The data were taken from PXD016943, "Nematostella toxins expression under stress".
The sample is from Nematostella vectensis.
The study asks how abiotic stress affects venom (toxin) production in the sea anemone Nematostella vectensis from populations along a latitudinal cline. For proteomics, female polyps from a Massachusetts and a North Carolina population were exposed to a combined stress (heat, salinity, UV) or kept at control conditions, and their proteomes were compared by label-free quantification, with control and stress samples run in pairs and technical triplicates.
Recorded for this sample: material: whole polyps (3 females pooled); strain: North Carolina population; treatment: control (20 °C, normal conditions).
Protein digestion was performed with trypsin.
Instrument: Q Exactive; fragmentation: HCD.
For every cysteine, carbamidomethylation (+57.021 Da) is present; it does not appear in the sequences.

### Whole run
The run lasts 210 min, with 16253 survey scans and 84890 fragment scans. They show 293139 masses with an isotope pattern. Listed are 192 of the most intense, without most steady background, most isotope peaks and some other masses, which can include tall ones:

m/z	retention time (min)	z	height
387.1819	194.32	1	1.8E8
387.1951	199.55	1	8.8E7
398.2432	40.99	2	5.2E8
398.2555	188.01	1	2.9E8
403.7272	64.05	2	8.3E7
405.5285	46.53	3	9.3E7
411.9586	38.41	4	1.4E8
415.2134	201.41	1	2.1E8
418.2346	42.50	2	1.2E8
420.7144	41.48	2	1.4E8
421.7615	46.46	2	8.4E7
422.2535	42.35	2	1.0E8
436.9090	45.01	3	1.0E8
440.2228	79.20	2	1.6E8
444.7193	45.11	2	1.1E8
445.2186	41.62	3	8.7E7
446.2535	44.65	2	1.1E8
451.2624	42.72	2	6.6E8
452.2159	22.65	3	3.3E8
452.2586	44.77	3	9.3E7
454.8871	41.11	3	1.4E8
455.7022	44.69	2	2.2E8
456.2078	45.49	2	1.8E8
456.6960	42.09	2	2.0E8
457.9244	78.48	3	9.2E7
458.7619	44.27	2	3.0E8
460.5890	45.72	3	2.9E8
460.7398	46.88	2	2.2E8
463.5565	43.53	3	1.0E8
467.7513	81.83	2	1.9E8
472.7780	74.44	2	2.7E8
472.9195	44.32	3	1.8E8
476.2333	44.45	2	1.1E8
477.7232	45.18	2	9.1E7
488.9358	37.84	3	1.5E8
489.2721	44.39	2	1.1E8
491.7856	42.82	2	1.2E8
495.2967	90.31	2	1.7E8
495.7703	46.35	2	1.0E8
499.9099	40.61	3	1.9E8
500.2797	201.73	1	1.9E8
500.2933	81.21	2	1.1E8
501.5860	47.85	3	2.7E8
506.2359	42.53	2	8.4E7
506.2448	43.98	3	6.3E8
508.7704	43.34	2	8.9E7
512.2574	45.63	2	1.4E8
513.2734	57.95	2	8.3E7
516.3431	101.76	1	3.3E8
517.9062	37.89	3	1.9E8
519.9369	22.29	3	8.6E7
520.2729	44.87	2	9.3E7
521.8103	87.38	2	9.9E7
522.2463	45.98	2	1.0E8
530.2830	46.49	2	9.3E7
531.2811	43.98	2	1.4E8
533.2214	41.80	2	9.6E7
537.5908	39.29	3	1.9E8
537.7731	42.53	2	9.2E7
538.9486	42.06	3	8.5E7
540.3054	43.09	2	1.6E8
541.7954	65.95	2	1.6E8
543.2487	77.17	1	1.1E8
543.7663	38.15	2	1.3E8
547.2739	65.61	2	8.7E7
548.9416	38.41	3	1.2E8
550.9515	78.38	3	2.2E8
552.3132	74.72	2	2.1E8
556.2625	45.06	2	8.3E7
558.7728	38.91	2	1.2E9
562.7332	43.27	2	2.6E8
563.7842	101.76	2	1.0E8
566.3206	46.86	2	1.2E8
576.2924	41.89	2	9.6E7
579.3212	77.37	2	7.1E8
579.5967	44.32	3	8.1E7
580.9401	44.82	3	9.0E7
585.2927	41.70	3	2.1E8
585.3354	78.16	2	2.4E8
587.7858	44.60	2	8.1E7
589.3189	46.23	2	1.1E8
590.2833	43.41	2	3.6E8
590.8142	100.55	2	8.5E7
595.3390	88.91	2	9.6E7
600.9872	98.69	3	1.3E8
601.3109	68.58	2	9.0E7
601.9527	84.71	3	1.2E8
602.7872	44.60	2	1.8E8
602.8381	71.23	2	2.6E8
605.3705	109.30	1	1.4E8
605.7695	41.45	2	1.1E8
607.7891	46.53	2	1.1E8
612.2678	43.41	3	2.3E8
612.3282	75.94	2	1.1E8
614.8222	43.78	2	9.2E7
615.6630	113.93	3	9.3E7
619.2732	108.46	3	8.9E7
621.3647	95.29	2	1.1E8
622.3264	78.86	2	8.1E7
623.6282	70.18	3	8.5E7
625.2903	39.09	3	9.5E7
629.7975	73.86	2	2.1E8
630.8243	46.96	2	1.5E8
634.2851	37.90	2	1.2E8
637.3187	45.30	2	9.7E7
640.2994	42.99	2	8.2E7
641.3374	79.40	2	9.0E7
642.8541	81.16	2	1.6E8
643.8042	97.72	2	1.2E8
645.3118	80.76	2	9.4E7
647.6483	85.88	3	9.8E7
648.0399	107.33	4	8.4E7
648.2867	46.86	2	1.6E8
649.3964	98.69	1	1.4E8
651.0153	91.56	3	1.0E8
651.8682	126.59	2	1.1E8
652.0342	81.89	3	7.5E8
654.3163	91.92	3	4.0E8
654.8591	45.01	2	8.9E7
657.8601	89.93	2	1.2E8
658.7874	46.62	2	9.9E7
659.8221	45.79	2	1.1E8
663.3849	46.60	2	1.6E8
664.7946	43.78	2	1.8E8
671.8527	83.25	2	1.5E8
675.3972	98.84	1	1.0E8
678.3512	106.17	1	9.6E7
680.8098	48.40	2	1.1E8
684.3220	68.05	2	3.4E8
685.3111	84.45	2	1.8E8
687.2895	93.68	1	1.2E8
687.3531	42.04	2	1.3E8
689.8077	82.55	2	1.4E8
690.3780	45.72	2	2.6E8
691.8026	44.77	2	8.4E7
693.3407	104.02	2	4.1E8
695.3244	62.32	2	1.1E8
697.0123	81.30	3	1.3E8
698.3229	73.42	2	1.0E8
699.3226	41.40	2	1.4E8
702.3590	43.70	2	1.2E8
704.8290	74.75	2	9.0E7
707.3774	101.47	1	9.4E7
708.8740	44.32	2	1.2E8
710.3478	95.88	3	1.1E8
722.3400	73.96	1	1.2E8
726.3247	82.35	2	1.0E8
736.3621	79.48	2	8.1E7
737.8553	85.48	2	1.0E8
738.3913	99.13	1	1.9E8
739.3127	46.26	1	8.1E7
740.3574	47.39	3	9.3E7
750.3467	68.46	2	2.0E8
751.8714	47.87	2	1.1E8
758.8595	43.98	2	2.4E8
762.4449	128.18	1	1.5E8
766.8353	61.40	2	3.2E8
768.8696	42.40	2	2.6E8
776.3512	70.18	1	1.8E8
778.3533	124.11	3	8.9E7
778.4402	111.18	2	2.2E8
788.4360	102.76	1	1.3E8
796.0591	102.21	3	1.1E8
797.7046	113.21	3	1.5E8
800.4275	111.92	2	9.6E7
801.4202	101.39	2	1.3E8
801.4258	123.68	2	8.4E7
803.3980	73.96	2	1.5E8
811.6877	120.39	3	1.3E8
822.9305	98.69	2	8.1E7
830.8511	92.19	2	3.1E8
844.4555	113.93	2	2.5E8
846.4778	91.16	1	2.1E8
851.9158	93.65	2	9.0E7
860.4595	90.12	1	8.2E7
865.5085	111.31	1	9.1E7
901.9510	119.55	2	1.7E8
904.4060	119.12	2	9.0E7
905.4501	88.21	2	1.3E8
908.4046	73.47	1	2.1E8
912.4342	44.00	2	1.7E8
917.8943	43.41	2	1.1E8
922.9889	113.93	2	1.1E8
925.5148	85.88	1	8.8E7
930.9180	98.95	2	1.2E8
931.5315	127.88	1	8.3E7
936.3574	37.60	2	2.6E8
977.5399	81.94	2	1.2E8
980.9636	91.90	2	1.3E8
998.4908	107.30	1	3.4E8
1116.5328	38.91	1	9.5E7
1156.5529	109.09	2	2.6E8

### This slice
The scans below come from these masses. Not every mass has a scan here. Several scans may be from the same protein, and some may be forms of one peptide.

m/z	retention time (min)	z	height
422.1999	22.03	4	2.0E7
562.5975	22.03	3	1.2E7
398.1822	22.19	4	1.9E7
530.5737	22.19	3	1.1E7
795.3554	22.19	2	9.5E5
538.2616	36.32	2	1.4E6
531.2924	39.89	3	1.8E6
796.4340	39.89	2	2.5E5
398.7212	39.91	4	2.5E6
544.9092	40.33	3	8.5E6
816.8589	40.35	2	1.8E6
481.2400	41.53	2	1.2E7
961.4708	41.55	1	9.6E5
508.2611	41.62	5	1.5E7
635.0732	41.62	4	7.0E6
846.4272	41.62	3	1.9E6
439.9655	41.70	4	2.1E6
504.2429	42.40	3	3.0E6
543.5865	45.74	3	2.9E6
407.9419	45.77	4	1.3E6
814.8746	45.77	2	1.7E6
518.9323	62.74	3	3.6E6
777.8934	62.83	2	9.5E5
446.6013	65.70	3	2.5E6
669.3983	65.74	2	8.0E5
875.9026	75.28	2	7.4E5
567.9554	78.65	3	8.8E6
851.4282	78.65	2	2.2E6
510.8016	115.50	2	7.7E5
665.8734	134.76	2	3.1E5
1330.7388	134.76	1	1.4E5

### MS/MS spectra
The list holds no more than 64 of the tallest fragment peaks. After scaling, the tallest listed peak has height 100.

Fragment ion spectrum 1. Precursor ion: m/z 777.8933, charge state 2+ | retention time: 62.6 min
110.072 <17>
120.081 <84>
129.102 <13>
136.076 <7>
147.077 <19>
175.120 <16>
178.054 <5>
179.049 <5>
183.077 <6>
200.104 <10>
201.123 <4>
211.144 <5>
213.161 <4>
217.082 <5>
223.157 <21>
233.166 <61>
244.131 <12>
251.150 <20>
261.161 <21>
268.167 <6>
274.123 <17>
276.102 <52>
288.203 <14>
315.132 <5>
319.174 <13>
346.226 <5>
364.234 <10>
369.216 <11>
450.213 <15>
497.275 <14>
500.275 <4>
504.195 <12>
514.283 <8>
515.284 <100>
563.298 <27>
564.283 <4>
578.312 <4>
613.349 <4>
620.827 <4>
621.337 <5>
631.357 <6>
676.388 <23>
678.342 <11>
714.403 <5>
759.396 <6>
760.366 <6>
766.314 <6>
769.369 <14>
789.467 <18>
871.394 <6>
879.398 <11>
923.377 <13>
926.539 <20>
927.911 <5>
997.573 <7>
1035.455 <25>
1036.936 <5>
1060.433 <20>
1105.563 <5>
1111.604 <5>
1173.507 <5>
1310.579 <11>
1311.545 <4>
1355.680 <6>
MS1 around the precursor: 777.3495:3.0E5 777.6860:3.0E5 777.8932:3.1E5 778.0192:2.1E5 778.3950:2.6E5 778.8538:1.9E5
Assignment: AQDENAHLIIMGSR
Chance of being right: 99%
From: UspA domain-containing protein (NEMVEDRAFT_v1g244537, A7SDN9)
Ion assignments:
| m/z | ion |
|---|---|
| 110.072 | imm H |
| 175.120 | y1 |
| 183.077 | b2-NH3 |
| 200.104 | b2 |
| 276.102 | internal MGS |
| 315.132 | b3 |
| 319.174 | y3 |
| 364.234 | internal HLI |
| 450.213 | y4 |
| 563.298 | y5 |
| 620.827 | y11++ |
| 676.388 | y6 |
| 678.342 | y12++ |
| 766.314 | b7 |
| 769.369 | parent-NH3++ |
| 789.467 | y7 |
| 879.398 | b8 |
| 997.573 | y9 |
| 1105.563 | b10 |
| 1111.604 | y10 |
| 1355.680 | y12 |

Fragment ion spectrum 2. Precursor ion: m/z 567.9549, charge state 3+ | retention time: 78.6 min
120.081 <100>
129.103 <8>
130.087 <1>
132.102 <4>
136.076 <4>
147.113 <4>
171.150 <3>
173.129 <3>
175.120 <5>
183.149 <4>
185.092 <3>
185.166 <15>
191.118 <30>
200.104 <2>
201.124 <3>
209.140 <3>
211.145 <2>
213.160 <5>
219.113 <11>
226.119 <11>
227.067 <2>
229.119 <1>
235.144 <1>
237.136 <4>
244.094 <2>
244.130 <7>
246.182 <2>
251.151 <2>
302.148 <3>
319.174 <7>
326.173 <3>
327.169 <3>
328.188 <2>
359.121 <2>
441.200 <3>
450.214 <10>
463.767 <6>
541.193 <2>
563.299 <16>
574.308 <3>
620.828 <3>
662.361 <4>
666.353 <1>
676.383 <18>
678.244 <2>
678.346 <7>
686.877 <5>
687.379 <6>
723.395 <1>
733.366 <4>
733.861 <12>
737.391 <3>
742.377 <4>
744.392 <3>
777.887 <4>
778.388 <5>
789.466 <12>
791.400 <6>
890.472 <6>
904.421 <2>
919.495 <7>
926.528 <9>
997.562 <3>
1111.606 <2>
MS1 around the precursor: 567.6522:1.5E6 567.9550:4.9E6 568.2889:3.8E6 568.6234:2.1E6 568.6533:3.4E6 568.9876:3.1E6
Relative to scan 1, the neutral mass is about 147.07 Da heavier. The peaks in common include that scan's y4, y5, y6, y7, y9, y10, y11++ and y12++.
Assignment: FAQDENAHLIIMGSR
Chance of being right: 99%
From: UspA domain-containing protein (NEMVEDRAFT_v1g244537, A7SDN9)
Ion assignments:
| m/z | ion |
|---|---|
| 120.081 | imm F |
| 175.120 | y1 |
| 191.118 | a2 |
| 200.104 | internal AQ |
| 219.113 | b2 |
| 244.094 | internal QD |
| 251.151 | internal HL |
| 302.148 | y3-NH3 |
| 319.174 | y3 |
| 359.121 | internal DEN |
| 450.214 | y4 |
| 463.767 | y8++ |
| 563.299 | y5 |
| 620.828 | y11++ |
| 676.383 | y6 |
| 678.346 | y12++ |
| 733.366 | y13-H2O++ |
| 733.861 | y13-NH3++ |
| 742.377 | y13++ |
| 777.887 | y14++ |
| 778.388 | y14++ iso1 |
| 789.466 | y7 |
| 926.528 | y8 |
| 997.562 | y9 |
| 1111.606 | y10 |

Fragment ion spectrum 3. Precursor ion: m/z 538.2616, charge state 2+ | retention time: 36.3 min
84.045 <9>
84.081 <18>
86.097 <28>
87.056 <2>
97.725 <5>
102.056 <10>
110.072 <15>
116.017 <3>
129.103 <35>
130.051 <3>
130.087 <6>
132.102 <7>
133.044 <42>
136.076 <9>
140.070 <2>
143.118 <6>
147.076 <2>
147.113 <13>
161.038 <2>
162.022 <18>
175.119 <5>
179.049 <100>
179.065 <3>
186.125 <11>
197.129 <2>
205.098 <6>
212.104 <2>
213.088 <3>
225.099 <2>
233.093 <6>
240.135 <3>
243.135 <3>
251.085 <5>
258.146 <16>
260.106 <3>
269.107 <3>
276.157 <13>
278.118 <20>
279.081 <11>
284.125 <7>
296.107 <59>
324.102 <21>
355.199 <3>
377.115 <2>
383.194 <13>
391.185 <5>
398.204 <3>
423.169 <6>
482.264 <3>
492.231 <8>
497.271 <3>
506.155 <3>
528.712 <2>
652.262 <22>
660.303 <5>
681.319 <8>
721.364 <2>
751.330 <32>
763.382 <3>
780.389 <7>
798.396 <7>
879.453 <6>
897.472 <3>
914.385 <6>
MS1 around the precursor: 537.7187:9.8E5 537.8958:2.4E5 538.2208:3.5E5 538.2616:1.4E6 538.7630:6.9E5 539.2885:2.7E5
Assignment: ETGKPGEVVC
Chance of being right: 70%
From: UspA domain-containing protein (NEMVEDRAFT_v1g244537, A7SDN9), if the peptide is right
Ion assignments:
| m/z | ion |
|---|---|
| 84.045 | imm E-H2O |
| 84.081 | imm K-NH3 |
| 102.056 | a1 |
| 133.044 | imm C(cam) |
| 161.038 | y1-H2O |
| 179.049 | y1 |
| 213.088 | b2-H2O |
| 260.106 | y2-H2O |
| 278.118 | y2 |
| 284.125 | internal PGE |
| 383.194 | internal PGEV |
| 398.204 | b4-H2O |
| 482.264 | internal PGEVV |
| 660.303 | y6 |
| 681.319 | b7-H2O |
| 780.389 | b8-H2O |
| 798.396 | b8 |
| 879.453 | b9-H2O |
| 897.472 | b9 |

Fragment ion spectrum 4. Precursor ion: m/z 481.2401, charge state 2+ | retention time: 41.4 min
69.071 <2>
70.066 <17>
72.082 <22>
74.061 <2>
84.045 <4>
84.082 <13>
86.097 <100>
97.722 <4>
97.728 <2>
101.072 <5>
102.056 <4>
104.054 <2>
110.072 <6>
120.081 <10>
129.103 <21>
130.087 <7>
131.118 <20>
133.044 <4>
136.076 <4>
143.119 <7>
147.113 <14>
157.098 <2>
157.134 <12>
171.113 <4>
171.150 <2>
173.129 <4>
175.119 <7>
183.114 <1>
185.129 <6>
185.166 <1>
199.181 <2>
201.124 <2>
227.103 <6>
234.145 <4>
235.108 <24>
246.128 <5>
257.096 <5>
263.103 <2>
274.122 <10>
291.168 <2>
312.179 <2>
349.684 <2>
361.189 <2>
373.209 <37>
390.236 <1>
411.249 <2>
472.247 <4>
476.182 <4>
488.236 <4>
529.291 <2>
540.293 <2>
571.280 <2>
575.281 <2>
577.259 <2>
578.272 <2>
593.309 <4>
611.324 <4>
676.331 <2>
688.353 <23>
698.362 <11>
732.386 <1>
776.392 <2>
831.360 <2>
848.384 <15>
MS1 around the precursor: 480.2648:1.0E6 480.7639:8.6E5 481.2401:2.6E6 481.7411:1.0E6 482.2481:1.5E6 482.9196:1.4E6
Assignment: ICSIDPEK
Chance of being right: 99%
From: UspA domain-containing protein (NEMVEDRAFT_v1g244537, A7SDN9)
Ion assignments:
| m/z | ion |
|---|---|
| 70.066 | imm P |
| 84.045 | imm E-H2O |
| 84.082 | imm K-NH3 |
| 86.097 | imm L/I |
| 102.056 | imm E |
| 129.103 | y1-H2O |
| 130.087 | y1-NH3 |
| 133.044 | imm C(cam) |
| 147.113 | y1 |
| 173.129 | internal SI-CO |
| 183.114 | internal SI-H2O |
| 201.124 | internal SI |
| 227.103 | internal PE |
| 246.128 | a2 |
| 274.122 | b2 |
| 373.209 | y3 |
| 476.182 | internal CSID |
| 488.236 | y4 |
| 688.353 | y6 |
| 831.360 | y7-NH3 |
| 848.384 | y7 |

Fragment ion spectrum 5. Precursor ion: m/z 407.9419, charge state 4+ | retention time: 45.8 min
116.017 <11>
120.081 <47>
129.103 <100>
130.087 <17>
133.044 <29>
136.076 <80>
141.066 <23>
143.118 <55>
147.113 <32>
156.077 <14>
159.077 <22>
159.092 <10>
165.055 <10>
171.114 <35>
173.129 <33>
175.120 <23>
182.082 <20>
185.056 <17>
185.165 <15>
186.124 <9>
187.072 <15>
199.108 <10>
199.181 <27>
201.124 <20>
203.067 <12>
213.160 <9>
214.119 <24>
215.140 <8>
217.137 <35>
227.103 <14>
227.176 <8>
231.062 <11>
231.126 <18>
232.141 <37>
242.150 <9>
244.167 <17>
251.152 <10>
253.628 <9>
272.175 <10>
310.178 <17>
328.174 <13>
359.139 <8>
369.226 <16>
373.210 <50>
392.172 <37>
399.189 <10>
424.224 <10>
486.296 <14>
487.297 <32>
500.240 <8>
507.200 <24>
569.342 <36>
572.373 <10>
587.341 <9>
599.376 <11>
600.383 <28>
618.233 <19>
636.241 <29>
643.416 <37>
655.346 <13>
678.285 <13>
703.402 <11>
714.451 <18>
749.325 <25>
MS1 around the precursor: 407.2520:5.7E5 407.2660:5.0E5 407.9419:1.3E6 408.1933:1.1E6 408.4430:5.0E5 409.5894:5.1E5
Assignment: ADDEAKHLLEDCGR
Chance of being right: 99%
From: UspA domain-containing protein (NEMVEDRAFT_v1g244537, A7SDN9)
Ion assignments:
| m/z | ion |
|---|---|
| 133.044 | imm C(cam) |
| 159.077 | a2 |
| 175.120 | y1 |
| 187.072 | b2 |
| 232.141 | y2 |
| 392.172 | y3 |
| 500.240 | y8++ |
| 507.200 | y4 |
| 618.233 | y5-H2O |
| 636.241 | y5 |
| 749.325 | y6 |

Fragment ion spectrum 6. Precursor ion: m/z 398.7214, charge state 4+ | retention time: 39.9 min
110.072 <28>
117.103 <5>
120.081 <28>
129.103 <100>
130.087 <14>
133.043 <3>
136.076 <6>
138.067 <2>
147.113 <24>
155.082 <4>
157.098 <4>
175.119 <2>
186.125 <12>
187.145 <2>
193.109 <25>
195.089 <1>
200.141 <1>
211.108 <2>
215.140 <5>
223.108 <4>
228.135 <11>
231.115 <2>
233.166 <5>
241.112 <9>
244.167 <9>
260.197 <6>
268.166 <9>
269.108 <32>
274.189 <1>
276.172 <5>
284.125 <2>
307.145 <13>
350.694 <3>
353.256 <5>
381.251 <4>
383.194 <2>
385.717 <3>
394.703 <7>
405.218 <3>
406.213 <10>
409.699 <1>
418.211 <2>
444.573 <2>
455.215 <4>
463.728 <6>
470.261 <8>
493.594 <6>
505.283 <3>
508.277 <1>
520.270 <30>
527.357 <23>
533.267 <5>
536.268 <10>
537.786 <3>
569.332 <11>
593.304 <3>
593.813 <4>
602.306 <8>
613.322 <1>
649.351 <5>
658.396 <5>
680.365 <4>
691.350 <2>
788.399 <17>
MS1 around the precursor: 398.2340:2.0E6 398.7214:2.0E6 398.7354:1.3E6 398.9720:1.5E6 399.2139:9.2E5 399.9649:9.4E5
Assignment: LFKETGKPGEVVCK
Chance of being right: 99%
From: UspA domain-containing protein (NEMVEDRAFT_v1g244537, A7SDN9)
Ion assignments:
| m/z | ion |
|---|---|
| 120.081 | imm F |
| 129.103 | y1-H2O |
| 130.087 | y1-NH3 |
| 133.043 | imm C(cam) |
| 147.113 | y1 |
| 186.125 | b3-H2O++ |
| 233.166 | a2 |
| 284.125 | internal PGE |
| 307.145 | y2 |
| 383.194 | internal PGEV |
| 394.703 | y7++ |
| 405.218 | internal FKE |
| 406.213 | y3 |
| 444.573 | y12+++ |
| 493.594 | y13+++ |
| 505.283 | y4 |
| 537.786 | y10++ |
| 593.304 | y11-H2O++ |
| 602.306 | y11++ |
| 691.350 | y6 |
| 788.399 | y7 |

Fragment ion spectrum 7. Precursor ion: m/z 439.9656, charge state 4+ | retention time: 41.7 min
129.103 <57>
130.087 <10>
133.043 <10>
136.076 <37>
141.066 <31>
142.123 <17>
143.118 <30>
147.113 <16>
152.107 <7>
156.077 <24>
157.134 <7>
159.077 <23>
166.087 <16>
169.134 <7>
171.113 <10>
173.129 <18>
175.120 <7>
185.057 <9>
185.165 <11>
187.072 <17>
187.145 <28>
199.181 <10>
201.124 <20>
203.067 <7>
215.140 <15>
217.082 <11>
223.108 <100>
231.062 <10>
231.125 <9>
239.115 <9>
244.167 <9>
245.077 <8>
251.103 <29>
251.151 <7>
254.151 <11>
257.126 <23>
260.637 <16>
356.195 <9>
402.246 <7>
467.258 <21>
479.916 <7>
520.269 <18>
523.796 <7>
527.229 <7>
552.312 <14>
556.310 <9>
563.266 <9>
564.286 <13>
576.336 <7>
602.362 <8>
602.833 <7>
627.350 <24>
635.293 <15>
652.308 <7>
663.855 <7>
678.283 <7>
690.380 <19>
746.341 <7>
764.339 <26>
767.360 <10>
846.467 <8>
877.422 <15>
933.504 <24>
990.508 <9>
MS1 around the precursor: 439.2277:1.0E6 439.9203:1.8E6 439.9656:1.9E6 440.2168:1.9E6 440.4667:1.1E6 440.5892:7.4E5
Relative to scan 5, this peptide measures about 128.09 Da heavier. The peaks in common include that scan's b2. Moved by the same mass, divided by the ion's charge: scan 5's y3 to 520.269 (y4 here), y4 to 635.293 (y5 here), y5 to 764.339 (y6 here), y6 to 877.422 (y7 here), y8++ to 564.286 (y9++ here).
Assignment: ADDEAKHLLEDCGRK
Chance of being right: 99%
From: UspA domain-containing protein (NEMVEDRAFT_v1g244537, A7SDN9)
Ion assignments:
| m/z | ion |
|---|---|
| 129.103 | y1-H2O |
| 130.087 | y1-NH3 |
| 133.043 | imm C(cam) |
| 147.113 | y1 |
| 159.077 | a2 |
| 187.072 | b2 |
| 260.637 | y4++ |
| 520.269 | y4 |
| 564.286 | y9++ |
| 635.293 | y5 |
| 663.855 | y11++ |
| 764.339 | y6 |
| 877.422 | y7 |
| 990.508 | y8 |

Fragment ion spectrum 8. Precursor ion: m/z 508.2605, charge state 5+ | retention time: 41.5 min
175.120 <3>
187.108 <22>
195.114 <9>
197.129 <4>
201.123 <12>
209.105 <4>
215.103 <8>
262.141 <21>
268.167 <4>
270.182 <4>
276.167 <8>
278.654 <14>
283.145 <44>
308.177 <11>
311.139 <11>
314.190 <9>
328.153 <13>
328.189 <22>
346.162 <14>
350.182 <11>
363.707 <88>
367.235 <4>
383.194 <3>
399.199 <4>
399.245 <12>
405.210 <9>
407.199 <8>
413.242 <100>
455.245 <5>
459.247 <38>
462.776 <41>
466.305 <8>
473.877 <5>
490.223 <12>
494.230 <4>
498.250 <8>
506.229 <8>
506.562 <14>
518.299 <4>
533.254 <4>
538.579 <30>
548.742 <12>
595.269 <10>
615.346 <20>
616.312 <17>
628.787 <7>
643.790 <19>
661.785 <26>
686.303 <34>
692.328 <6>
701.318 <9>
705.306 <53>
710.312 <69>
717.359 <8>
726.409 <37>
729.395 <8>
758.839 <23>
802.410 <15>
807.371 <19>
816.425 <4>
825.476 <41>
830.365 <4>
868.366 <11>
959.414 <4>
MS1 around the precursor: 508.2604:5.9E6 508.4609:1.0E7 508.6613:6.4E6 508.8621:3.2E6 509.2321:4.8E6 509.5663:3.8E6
Assignment: HAHIPVAVVPPPPEHEESQSHKD
Chance of being right: 99%
From: UspA domain-containing protein (NEMVEDRAFT_v1g244537, A7SDN9)
Ion assignments:
| m/z | ion |
|---|---|
| 195.114 | internal PP |
| 197.129 | internal PV |
| 209.105 | b2 |
| 262.141 | y2 |
| 268.167 | internal PVA |
| 270.182 | internal VAV |
| 278.654 | b5++ |
| 328.153 | b3-H2O |
| 328.189 | b6++ |
| 346.162 | b3 |
| 363.707 | b7++ |
| 367.235 | internal PVAV |
| 399.199 | y3 |
| 413.242 | b8++ |
| 459.247 | b4 |
| 462.776 | b9++ |
| 466.305 | internal PVAVV |
| 473.877 | y12+++ |
| 506.229 | y13+++ |
| 506.562 | y13+++ iso1 |
| 538.579 | y14+++ |
| 548.742 | y9++ |
| 661.785 | y11++ |
| 701.318 | y6 |
| 710.312 | y12++ |
| 726.409 | b7 |
| 758.839 | y13++ |
| 807.371 | y14++ |
| 825.476 | b8 |
| 830.365 | y7 |
| 959.414 | y8 |

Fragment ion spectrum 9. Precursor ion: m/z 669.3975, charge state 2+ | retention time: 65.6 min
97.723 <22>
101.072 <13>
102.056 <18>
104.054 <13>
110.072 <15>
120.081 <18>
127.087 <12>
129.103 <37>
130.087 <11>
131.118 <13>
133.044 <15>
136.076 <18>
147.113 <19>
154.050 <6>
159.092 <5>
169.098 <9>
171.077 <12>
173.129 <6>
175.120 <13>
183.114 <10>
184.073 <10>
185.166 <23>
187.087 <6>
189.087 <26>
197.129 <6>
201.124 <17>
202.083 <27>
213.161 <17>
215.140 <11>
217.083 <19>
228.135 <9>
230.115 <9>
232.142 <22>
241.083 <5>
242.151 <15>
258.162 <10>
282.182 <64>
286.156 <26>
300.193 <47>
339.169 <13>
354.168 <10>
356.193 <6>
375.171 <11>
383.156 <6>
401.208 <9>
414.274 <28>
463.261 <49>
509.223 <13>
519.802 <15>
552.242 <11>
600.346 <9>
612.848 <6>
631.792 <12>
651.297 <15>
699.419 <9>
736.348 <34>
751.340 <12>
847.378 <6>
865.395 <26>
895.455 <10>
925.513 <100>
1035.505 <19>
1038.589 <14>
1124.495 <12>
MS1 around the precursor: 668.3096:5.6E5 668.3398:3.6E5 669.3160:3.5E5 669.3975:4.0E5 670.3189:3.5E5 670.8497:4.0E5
Assignment: ISVLPEVAKPER
Chance of being right: 99%
From: Translocon Sec61/SecY plug domain-containing protein (NEMVEDRAFT_v1g190623, A7SJW4)
Ion assignments:
| m/z | ion |
|---|---|
| 102.056 | imm E |
| 173.129 | a2 |
| 175.120 | y1 |
| 183.114 | b2-H2O |
| 201.124 | b2 |
| 282.182 | b3-H2O |
| 286.156 | y2-H2O |
| 300.193 | b3 |
| 463.261 | y8++ |
| 519.802 | y9++ |
| 600.346 | y5 |
| 612.848 | y11++ |
| 699.419 | y6 |
| 925.513 | y8 |
| 1038.589 | y9 |

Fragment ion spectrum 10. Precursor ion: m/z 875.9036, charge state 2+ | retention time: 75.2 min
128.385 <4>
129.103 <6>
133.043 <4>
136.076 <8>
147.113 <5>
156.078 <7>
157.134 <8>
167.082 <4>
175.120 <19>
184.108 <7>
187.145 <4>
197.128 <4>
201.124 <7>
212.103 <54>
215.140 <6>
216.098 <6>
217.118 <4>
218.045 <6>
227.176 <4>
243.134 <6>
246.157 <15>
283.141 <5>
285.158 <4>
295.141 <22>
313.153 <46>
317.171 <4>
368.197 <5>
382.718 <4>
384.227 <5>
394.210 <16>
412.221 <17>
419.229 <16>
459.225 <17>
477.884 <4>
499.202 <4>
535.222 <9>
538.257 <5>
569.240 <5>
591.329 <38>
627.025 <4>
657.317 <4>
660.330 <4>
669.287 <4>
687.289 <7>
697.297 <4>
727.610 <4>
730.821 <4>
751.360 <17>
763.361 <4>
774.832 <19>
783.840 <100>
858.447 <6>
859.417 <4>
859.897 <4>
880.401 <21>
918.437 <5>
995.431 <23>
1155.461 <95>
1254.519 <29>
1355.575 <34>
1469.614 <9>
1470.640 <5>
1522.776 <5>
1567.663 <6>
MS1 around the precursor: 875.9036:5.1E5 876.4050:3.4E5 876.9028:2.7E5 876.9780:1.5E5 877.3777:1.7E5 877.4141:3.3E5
Assignment: LAPNTVCDECPTFAR
Chance of being right: 99%
From: alpha-L-fucosidase (NEMVEDRAFT_v1g203311, A7RWS4)
Ion assignments:
| m/z | ion |
|---|---|
| 133.043 | imm C(cam) |
| 157.134 | a2 |
| 175.120 | y1 |
| 184.108 | internal PN-CO |
| 201.124 | internal TV |
| 212.103 | internal PN |
| 216.098 | internal NT |
| 246.157 | y2 |
| 283.141 | internal APN |
| 295.141 | internal PNT-H2O |
| 313.153 | internal PNT |
| 412.221 | internal PNTV |
| 591.329 | y5 |
| 669.287 | y11-H2O++ |
| 751.360 | y6 |
| 774.832 | y13-H2O++ |
| 783.840 | y13++ |
| 880.401 | y7 |
| 995.431 | y8 |
| 1155.461 | y9 |
| 1254.519 | y10 |
| 1355.575 | y11 |
| 1469.614 | y12 |

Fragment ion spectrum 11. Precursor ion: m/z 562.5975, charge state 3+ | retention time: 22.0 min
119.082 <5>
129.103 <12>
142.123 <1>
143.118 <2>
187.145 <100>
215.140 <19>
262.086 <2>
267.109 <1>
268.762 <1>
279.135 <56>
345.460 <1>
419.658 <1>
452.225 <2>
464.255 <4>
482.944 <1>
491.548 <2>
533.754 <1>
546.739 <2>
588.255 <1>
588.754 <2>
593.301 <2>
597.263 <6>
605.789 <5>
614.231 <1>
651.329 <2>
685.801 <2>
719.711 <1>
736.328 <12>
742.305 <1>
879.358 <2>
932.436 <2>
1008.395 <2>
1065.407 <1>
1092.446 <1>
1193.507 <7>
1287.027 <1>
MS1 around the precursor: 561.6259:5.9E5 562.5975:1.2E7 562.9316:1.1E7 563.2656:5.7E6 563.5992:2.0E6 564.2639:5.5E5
Assignment: TLTCGSHAQHEGKPY
Chance of being right: 99%
From: LIM zinc-binding domain-containing protein (NEMVEDRAFT_v1g132315, A7SUJ8)
Ion assignments:
| m/z | ion |
|---|---|
| 187.145 | a2 |
| 215.140 | b2 |
| 262.086 | internal TC |
| 267.109 | internal HE |
| 279.135 | y2 |
| 452.225 | internal HEGK |
| 464.255 | y4 |
| 533.754 | y9++ |
| 593.301 | y5 |
| 597.263 | y11-NH3++ |
| 605.789 | y11++ |
| 685.801 | y12++ |
| 736.328 | y13++ |

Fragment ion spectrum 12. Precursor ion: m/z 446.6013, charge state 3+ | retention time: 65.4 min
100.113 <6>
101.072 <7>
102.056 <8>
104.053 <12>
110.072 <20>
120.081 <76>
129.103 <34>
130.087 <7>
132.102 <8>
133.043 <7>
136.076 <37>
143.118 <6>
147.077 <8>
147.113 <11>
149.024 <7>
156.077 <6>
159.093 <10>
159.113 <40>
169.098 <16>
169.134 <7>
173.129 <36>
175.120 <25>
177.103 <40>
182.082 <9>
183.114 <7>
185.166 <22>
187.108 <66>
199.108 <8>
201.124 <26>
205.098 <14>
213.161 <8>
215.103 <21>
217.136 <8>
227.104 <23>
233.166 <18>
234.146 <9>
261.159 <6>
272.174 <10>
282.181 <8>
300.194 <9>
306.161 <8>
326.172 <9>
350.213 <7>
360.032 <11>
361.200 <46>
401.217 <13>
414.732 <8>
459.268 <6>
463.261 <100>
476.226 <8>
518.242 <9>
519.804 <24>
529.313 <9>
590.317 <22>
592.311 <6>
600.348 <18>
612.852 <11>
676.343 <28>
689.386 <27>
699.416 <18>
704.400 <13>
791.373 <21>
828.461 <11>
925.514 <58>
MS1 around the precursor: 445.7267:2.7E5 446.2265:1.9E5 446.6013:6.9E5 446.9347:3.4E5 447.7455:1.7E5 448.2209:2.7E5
Same neutral mass as scan 9, at another charge and at about the same time. The peaks in common include that scan's b3, y1, y5, y6, y8, y8++, y9++ and y11++.
Assignment: ISVLPEVAKPER
Chance of being right: 99%
From: Translocon Sec61/SecY plug domain-containing protein (NEMVEDRAFT_v1g190623, A7SJW4)
Ion assignments:
| m/z | ion |
|---|---|
| 102.056 | imm E |
| 173.129 | a2 |
| 175.120 | y1 |
| 183.114 | b2-H2O |
| 201.124 | b2 |
| 282.181 | b3-H2O |
| 300.194 | b3 |
| 326.172 | internal PEV |
| 350.213 | y6++ |
| 401.217 | y3 |
| 414.732 | y7++ |
| 463.261 | y8++ |
| 519.804 | y9++ |
| 529.313 | y4 |
| 600.348 | y5 |
| 612.852 | y11++ |
| 699.416 | y6 |
| 828.461 | y7 |
| 925.514 | y8 |

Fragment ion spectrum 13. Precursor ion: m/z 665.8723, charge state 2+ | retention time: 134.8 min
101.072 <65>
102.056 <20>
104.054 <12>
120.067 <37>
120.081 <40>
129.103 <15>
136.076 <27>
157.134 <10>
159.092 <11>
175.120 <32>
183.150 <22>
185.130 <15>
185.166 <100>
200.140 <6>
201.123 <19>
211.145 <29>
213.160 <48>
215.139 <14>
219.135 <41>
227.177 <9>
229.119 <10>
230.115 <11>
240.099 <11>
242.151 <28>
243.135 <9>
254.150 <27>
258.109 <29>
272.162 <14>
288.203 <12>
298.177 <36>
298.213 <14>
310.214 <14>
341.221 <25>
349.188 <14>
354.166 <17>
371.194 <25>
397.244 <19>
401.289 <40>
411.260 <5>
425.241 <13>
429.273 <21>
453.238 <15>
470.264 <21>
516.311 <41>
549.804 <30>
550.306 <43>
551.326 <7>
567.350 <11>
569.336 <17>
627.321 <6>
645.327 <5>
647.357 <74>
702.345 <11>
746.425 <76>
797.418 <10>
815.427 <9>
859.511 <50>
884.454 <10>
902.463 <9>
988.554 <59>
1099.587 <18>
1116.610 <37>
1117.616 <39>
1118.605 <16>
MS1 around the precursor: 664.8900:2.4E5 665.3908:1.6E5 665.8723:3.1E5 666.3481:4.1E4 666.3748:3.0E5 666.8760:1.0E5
Assignment: GTLMELGISPIVT
Chance of being right: 99%
From: Translocon Sec61/SecY plug domain-containing protein (NEMVEDRAFT_v1g190623, A7SJW4)
Ion assignments:
| m/z | ion |
|---|---|
| 102.056 | y1-H2O |
| 104.054 | imm M |
| 120.067 | y1 |
| 201.123 | y2-H2O |
| 219.135 | y2 |
| 254.150 | b3-H2O |
| 272.162 | b3 |
| 411.260 | y4-H2O |
| 429.273 | y4 |
| 516.311 | y5 |
| 627.321 | b6-H2O |
| 645.327 | b6 |
| 702.345 | b7 |
| 797.418 | b8-H2O |
| 815.427 | b8 |
| 884.454 | b9-H2O |
| 902.463 | b9 |

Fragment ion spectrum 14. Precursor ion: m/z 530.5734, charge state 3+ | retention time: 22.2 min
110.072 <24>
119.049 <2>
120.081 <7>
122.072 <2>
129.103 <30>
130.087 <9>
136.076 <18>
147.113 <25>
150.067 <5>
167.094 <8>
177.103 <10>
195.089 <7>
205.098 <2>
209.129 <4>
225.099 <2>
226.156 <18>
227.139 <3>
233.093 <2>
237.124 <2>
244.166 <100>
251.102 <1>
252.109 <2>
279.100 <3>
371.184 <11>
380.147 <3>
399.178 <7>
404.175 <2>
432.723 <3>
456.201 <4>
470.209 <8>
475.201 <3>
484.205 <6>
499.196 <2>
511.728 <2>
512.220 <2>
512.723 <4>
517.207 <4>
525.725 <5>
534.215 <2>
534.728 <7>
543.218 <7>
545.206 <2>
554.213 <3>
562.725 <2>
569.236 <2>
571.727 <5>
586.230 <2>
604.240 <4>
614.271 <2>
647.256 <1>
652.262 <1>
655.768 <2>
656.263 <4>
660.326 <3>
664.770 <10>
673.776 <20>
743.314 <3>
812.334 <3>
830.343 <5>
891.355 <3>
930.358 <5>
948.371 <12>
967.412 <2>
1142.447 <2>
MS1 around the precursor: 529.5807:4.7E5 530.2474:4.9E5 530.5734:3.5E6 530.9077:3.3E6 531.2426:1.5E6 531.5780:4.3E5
Assignment: GFGHGGTESHTYDPK
Chance of being right: 99%
From: LIM zinc-binding domain-containing protein (NEMVEDRAFT_v1g132315, A7SUJ8)
Ion assignments:
| m/z | ion |
|---|---|
| 110.072 | imm H |
| 120.081 | imm F |
| 129.103 | y1-H2O |
| 130.087 | y1-NH3 |
| 136.076 | imm Y |
| 147.113 | y1 |
| 167.094 | internal GH-CO |
| 177.103 | a2 |
| 195.089 | internal GH |
| 205.098 | b2 |
| 225.099 | internal SH |
| 226.156 | y2-H2O |
| 227.139 | y2-NH3 |
| 244.166 | y2 |
| 251.102 | internal YD-CO |
| 252.109 | internal GHG |
| 279.100 | internal YD |
| 371.184 | a4 |
| 380.147 | internal TYD |
| 399.178 | b4 |
| 456.201 | b5 |
| 475.201 | b10-H2O++ |
| 484.205 | b10++ |
| 517.207 | internal HTYD |
| 525.725 | b11-H2O++ |
| 534.728 | b11++ |
| 614.271 | b7 |
| 664.770 | b13-H2O++ |
| 673.776 | b13++ |
| 743.314 | b8 |
| 812.334 | b9-H2O |
| 830.343 | b9 |
| 967.412 | b10 |

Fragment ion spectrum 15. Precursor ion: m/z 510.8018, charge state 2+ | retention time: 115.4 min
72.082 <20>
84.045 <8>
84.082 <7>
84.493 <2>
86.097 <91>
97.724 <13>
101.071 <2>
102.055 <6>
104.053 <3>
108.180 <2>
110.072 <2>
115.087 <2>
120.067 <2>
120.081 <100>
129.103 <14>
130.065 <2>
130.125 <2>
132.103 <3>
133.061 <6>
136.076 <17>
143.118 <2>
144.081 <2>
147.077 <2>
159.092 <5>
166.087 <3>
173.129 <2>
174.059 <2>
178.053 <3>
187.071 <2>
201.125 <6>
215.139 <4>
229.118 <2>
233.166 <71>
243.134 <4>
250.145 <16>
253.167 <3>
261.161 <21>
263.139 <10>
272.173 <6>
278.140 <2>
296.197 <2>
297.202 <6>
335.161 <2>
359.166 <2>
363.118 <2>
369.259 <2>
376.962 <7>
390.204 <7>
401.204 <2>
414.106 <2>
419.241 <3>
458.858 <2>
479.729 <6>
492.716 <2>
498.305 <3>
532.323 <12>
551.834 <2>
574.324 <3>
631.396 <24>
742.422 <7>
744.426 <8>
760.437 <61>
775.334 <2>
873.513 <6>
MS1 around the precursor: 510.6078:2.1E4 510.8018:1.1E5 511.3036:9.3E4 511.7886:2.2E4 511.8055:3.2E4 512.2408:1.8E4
Assignment: FLEVLRPF
Chance of being right: 99%
From: Translocon Sec61/SecY plug domain-containing protein (NEMVEDRAFT_v1g190623, A7SJW4)
Ion assignments:
| m/z | ion |
|---|---|
| 72.082 | imm V |
| 84.045 | imm E-H2O |
| 86.097 | imm L/I |
| 102.055 | imm E |
| 120.081 | imm F |
| 166.087 | y1 |
| 201.125 | internal EV-CO |
| 215.139 | internal LE-CO |
| 229.118 | internal EV |
| 233.166 | a2 |
| 243.134 | internal LE |
| 261.161 | b2 |
| 263.139 | y2 |
| 369.259 | internal VLR |
| 390.204 | b3 |
| 419.241 | y3 |
| 498.305 | internal EVLR |
| 532.323 | y4 |
| 631.396 | y5 |
| 742.422 | y6-H2O |
| 760.437 | y6 |
| 873.513 | y7 |

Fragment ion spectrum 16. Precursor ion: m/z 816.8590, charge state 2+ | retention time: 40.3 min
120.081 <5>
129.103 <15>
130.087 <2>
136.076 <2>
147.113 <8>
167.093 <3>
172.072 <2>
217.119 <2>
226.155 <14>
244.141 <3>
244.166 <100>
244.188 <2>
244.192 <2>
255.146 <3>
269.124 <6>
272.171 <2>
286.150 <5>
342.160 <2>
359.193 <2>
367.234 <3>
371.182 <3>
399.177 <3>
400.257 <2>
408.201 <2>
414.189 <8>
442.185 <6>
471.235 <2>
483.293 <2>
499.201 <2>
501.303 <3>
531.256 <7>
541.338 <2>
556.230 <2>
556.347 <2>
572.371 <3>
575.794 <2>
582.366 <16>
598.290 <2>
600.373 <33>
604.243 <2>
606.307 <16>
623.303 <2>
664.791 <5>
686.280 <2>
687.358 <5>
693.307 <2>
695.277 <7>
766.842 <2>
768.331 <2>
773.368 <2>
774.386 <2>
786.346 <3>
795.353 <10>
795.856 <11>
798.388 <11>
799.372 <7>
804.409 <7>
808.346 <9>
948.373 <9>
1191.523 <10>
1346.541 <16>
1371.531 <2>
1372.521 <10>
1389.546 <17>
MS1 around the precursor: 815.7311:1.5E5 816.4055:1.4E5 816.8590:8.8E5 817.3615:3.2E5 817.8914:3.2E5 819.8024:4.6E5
Compared with scan 14, the neutral mass is about 43.01 Da heavier. Recurring here: that scan's y1 and y2. Shifted by that mass, divided by the ion's charge: that scan's b4 to 442.185, b5 to 499.201, b13++ to 695.277.
Assignment: (+43.01)-GFGHGGTESHTYDPK
Chance of being right: 85%
From: LIM zinc-binding domain-containing protein (NEMVEDRAFT_v1g132315, A7SUJ8)
Ion assignments:
| m/z | ion |
|---|---|
| 120.081 | imm F |
| 129.103 | y1-H2O |
| 130.087 | y1-NH3 |
| 136.076 | imm Y |
| 147.113 | y1 |
| 226.155 | y2-H2O |
| 244.166 | y2 |
| 342.160 | y3-NH3 |
| 359.193 | y3 |
| 399.177 | internal FGHG |
| 414.189 | a4 |
| 442.185 | b4 |
| 499.201 | b5 |
| 556.230 | b6 |
| 623.303 | y5 |
| 664.791 | y12++ |
| 686.280 | b13-H2O++ |
| 693.307 | y13++ |
| 695.277 | b13++ |
| 766.842 | y14++ |
| 808.346 | parent-NH3++ |
| 1191.523 | y11 |
| 1371.531 | b13-H2O |
| 1389.546 | b13 |

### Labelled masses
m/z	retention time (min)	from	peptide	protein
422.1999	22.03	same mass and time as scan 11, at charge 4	TLTCGSHAQHEGKPY	LIM zinc-binding domain-containing protein (A7SUJ8)
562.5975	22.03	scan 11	TLTCGSHAQHEGKPY	LIM zinc-binding domain-containing protein (A7SUJ8)
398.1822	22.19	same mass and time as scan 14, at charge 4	GFGHGGTESHTYDPK	LIM zinc-binding domain-containing protein (A7SUJ8)
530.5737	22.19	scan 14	GFGHGGTESHTYDPK	LIM zinc-binding domain-containing protein (A7SUJ8)
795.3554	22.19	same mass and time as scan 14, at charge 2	GFGHGGTESHTYDPK	LIM zinc-binding domain-containing protein (A7SUJ8)
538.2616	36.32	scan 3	ETGKPGEVVC (uncertain)	UspA domain-containing protein (A7SDN9), if the peptide is right
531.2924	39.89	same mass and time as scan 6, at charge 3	LFKETGKPGEVVCK	UspA domain-containing protein (A7SDN9)
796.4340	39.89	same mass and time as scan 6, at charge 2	LFKETGKPGEVVCK	UspA domain-containing protein (A7SDN9)
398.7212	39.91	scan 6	LFKETGKPGEVVCK	UspA domain-containing protein (A7SDN9)
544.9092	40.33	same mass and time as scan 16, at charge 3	(+43.01)-GFGHGGTESHTYDPK	LIM zinc-binding domain-containing protein (A7SUJ8)
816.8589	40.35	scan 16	(+43.01)-GFGHGGTESHTYDPK	LIM zinc-binding domain-containing protein (A7SUJ8)
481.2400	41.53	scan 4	ICSIDPEK	UspA domain-containing protein (A7SDN9)
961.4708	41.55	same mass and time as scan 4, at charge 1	ICSIDPEK	UspA domain-containing protein (A7SDN9)
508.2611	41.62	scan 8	HAHIPVAVVPPPPEHEESQSHKD	UspA domain-containing protein (A7SDN9)
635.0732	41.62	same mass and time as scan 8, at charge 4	HAHIPVAVVPPPPEHEESQSHKD	UspA domain-containing protein (A7SDN9)
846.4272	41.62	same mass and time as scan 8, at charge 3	HAHIPVAVVPPPPEHEESQSHKD	UspA domain-containing protein (A7SDN9)
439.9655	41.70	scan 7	ADDEAKHLLEDCGRK	UspA domain-containing protein (A7SDN9)
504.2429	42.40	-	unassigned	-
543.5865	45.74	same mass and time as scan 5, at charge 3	ADDEAKHLLEDCGR	UspA domain-containing protein (A7SDN9)
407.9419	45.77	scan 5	ADDEAKHLLEDCGR	UspA domain-containing protein (A7SDN9)
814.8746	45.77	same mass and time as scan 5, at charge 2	ADDEAKHLLEDCGR	UspA domain-containing protein (A7SDN9)
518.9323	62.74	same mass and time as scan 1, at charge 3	AQDENAHLIIMGSR	UspA domain-containing protein (A7SDN9)
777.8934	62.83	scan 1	AQDENAHLIIMGSR	UspA domain-containing protein (A7SDN9)
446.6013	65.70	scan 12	ISVLPEVAKPER	Translocon Sec61/SecY plug domain-containing protein (A7SJW4)
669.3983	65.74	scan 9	ISVLPEVAKPER	Translocon Sec61/SecY plug domain-containing protein (A7SJW4)
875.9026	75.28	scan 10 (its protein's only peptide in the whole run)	LAPNTVCDECPTFAR	alpha-L-fucosidase (A7RWS4) (rests on one peptide)
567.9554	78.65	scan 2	FAQDENAHLIIMGSR	UspA domain-containing protein (A7SDN9)
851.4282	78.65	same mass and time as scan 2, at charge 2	FAQDENAHLIIMGSR	UspA domain-containing protein (A7SDN9)
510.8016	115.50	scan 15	FLEVLRPF	Translocon Sec61/SecY plug domain-containing protein (A7SJW4)
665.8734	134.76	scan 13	GTLMELGISPIVT	Translocon Sec61/SecY plug domain-containing protein (A7SJW4)
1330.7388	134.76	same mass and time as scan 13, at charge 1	GTLMELGISPIVT	Translocon Sec61/SecY plug domain-containing protein (A7SJW4)

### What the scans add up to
- Scans 1, 2, 4, 5, 6, 7 and 8: 7 peptides of UspA domain-containing protein (NEMVEDRAFT_v1g244537, A7SDN9). These scans cover residues 73-87, 92-99, 107-135 and 155-177 of its 177 residues. Scan 3 may belong here too.
- Scans 9, 12, 13 and 15: 3 peptides of Translocon Sec61/SecY plug domain-containing protein (NEMVEDRAFT_v1g190623, A7SJW4). These scans cover residues 5-24 and 74-86 of its 475 residues.
- Scans 11, 14 and 16: 2 peptides of LIM zinc-binding domain-containing protein (NEMVEDRAFT_v1g132315, A7SUJ8). These scans cover residues 37-51 and 65-79 of its 82 residues.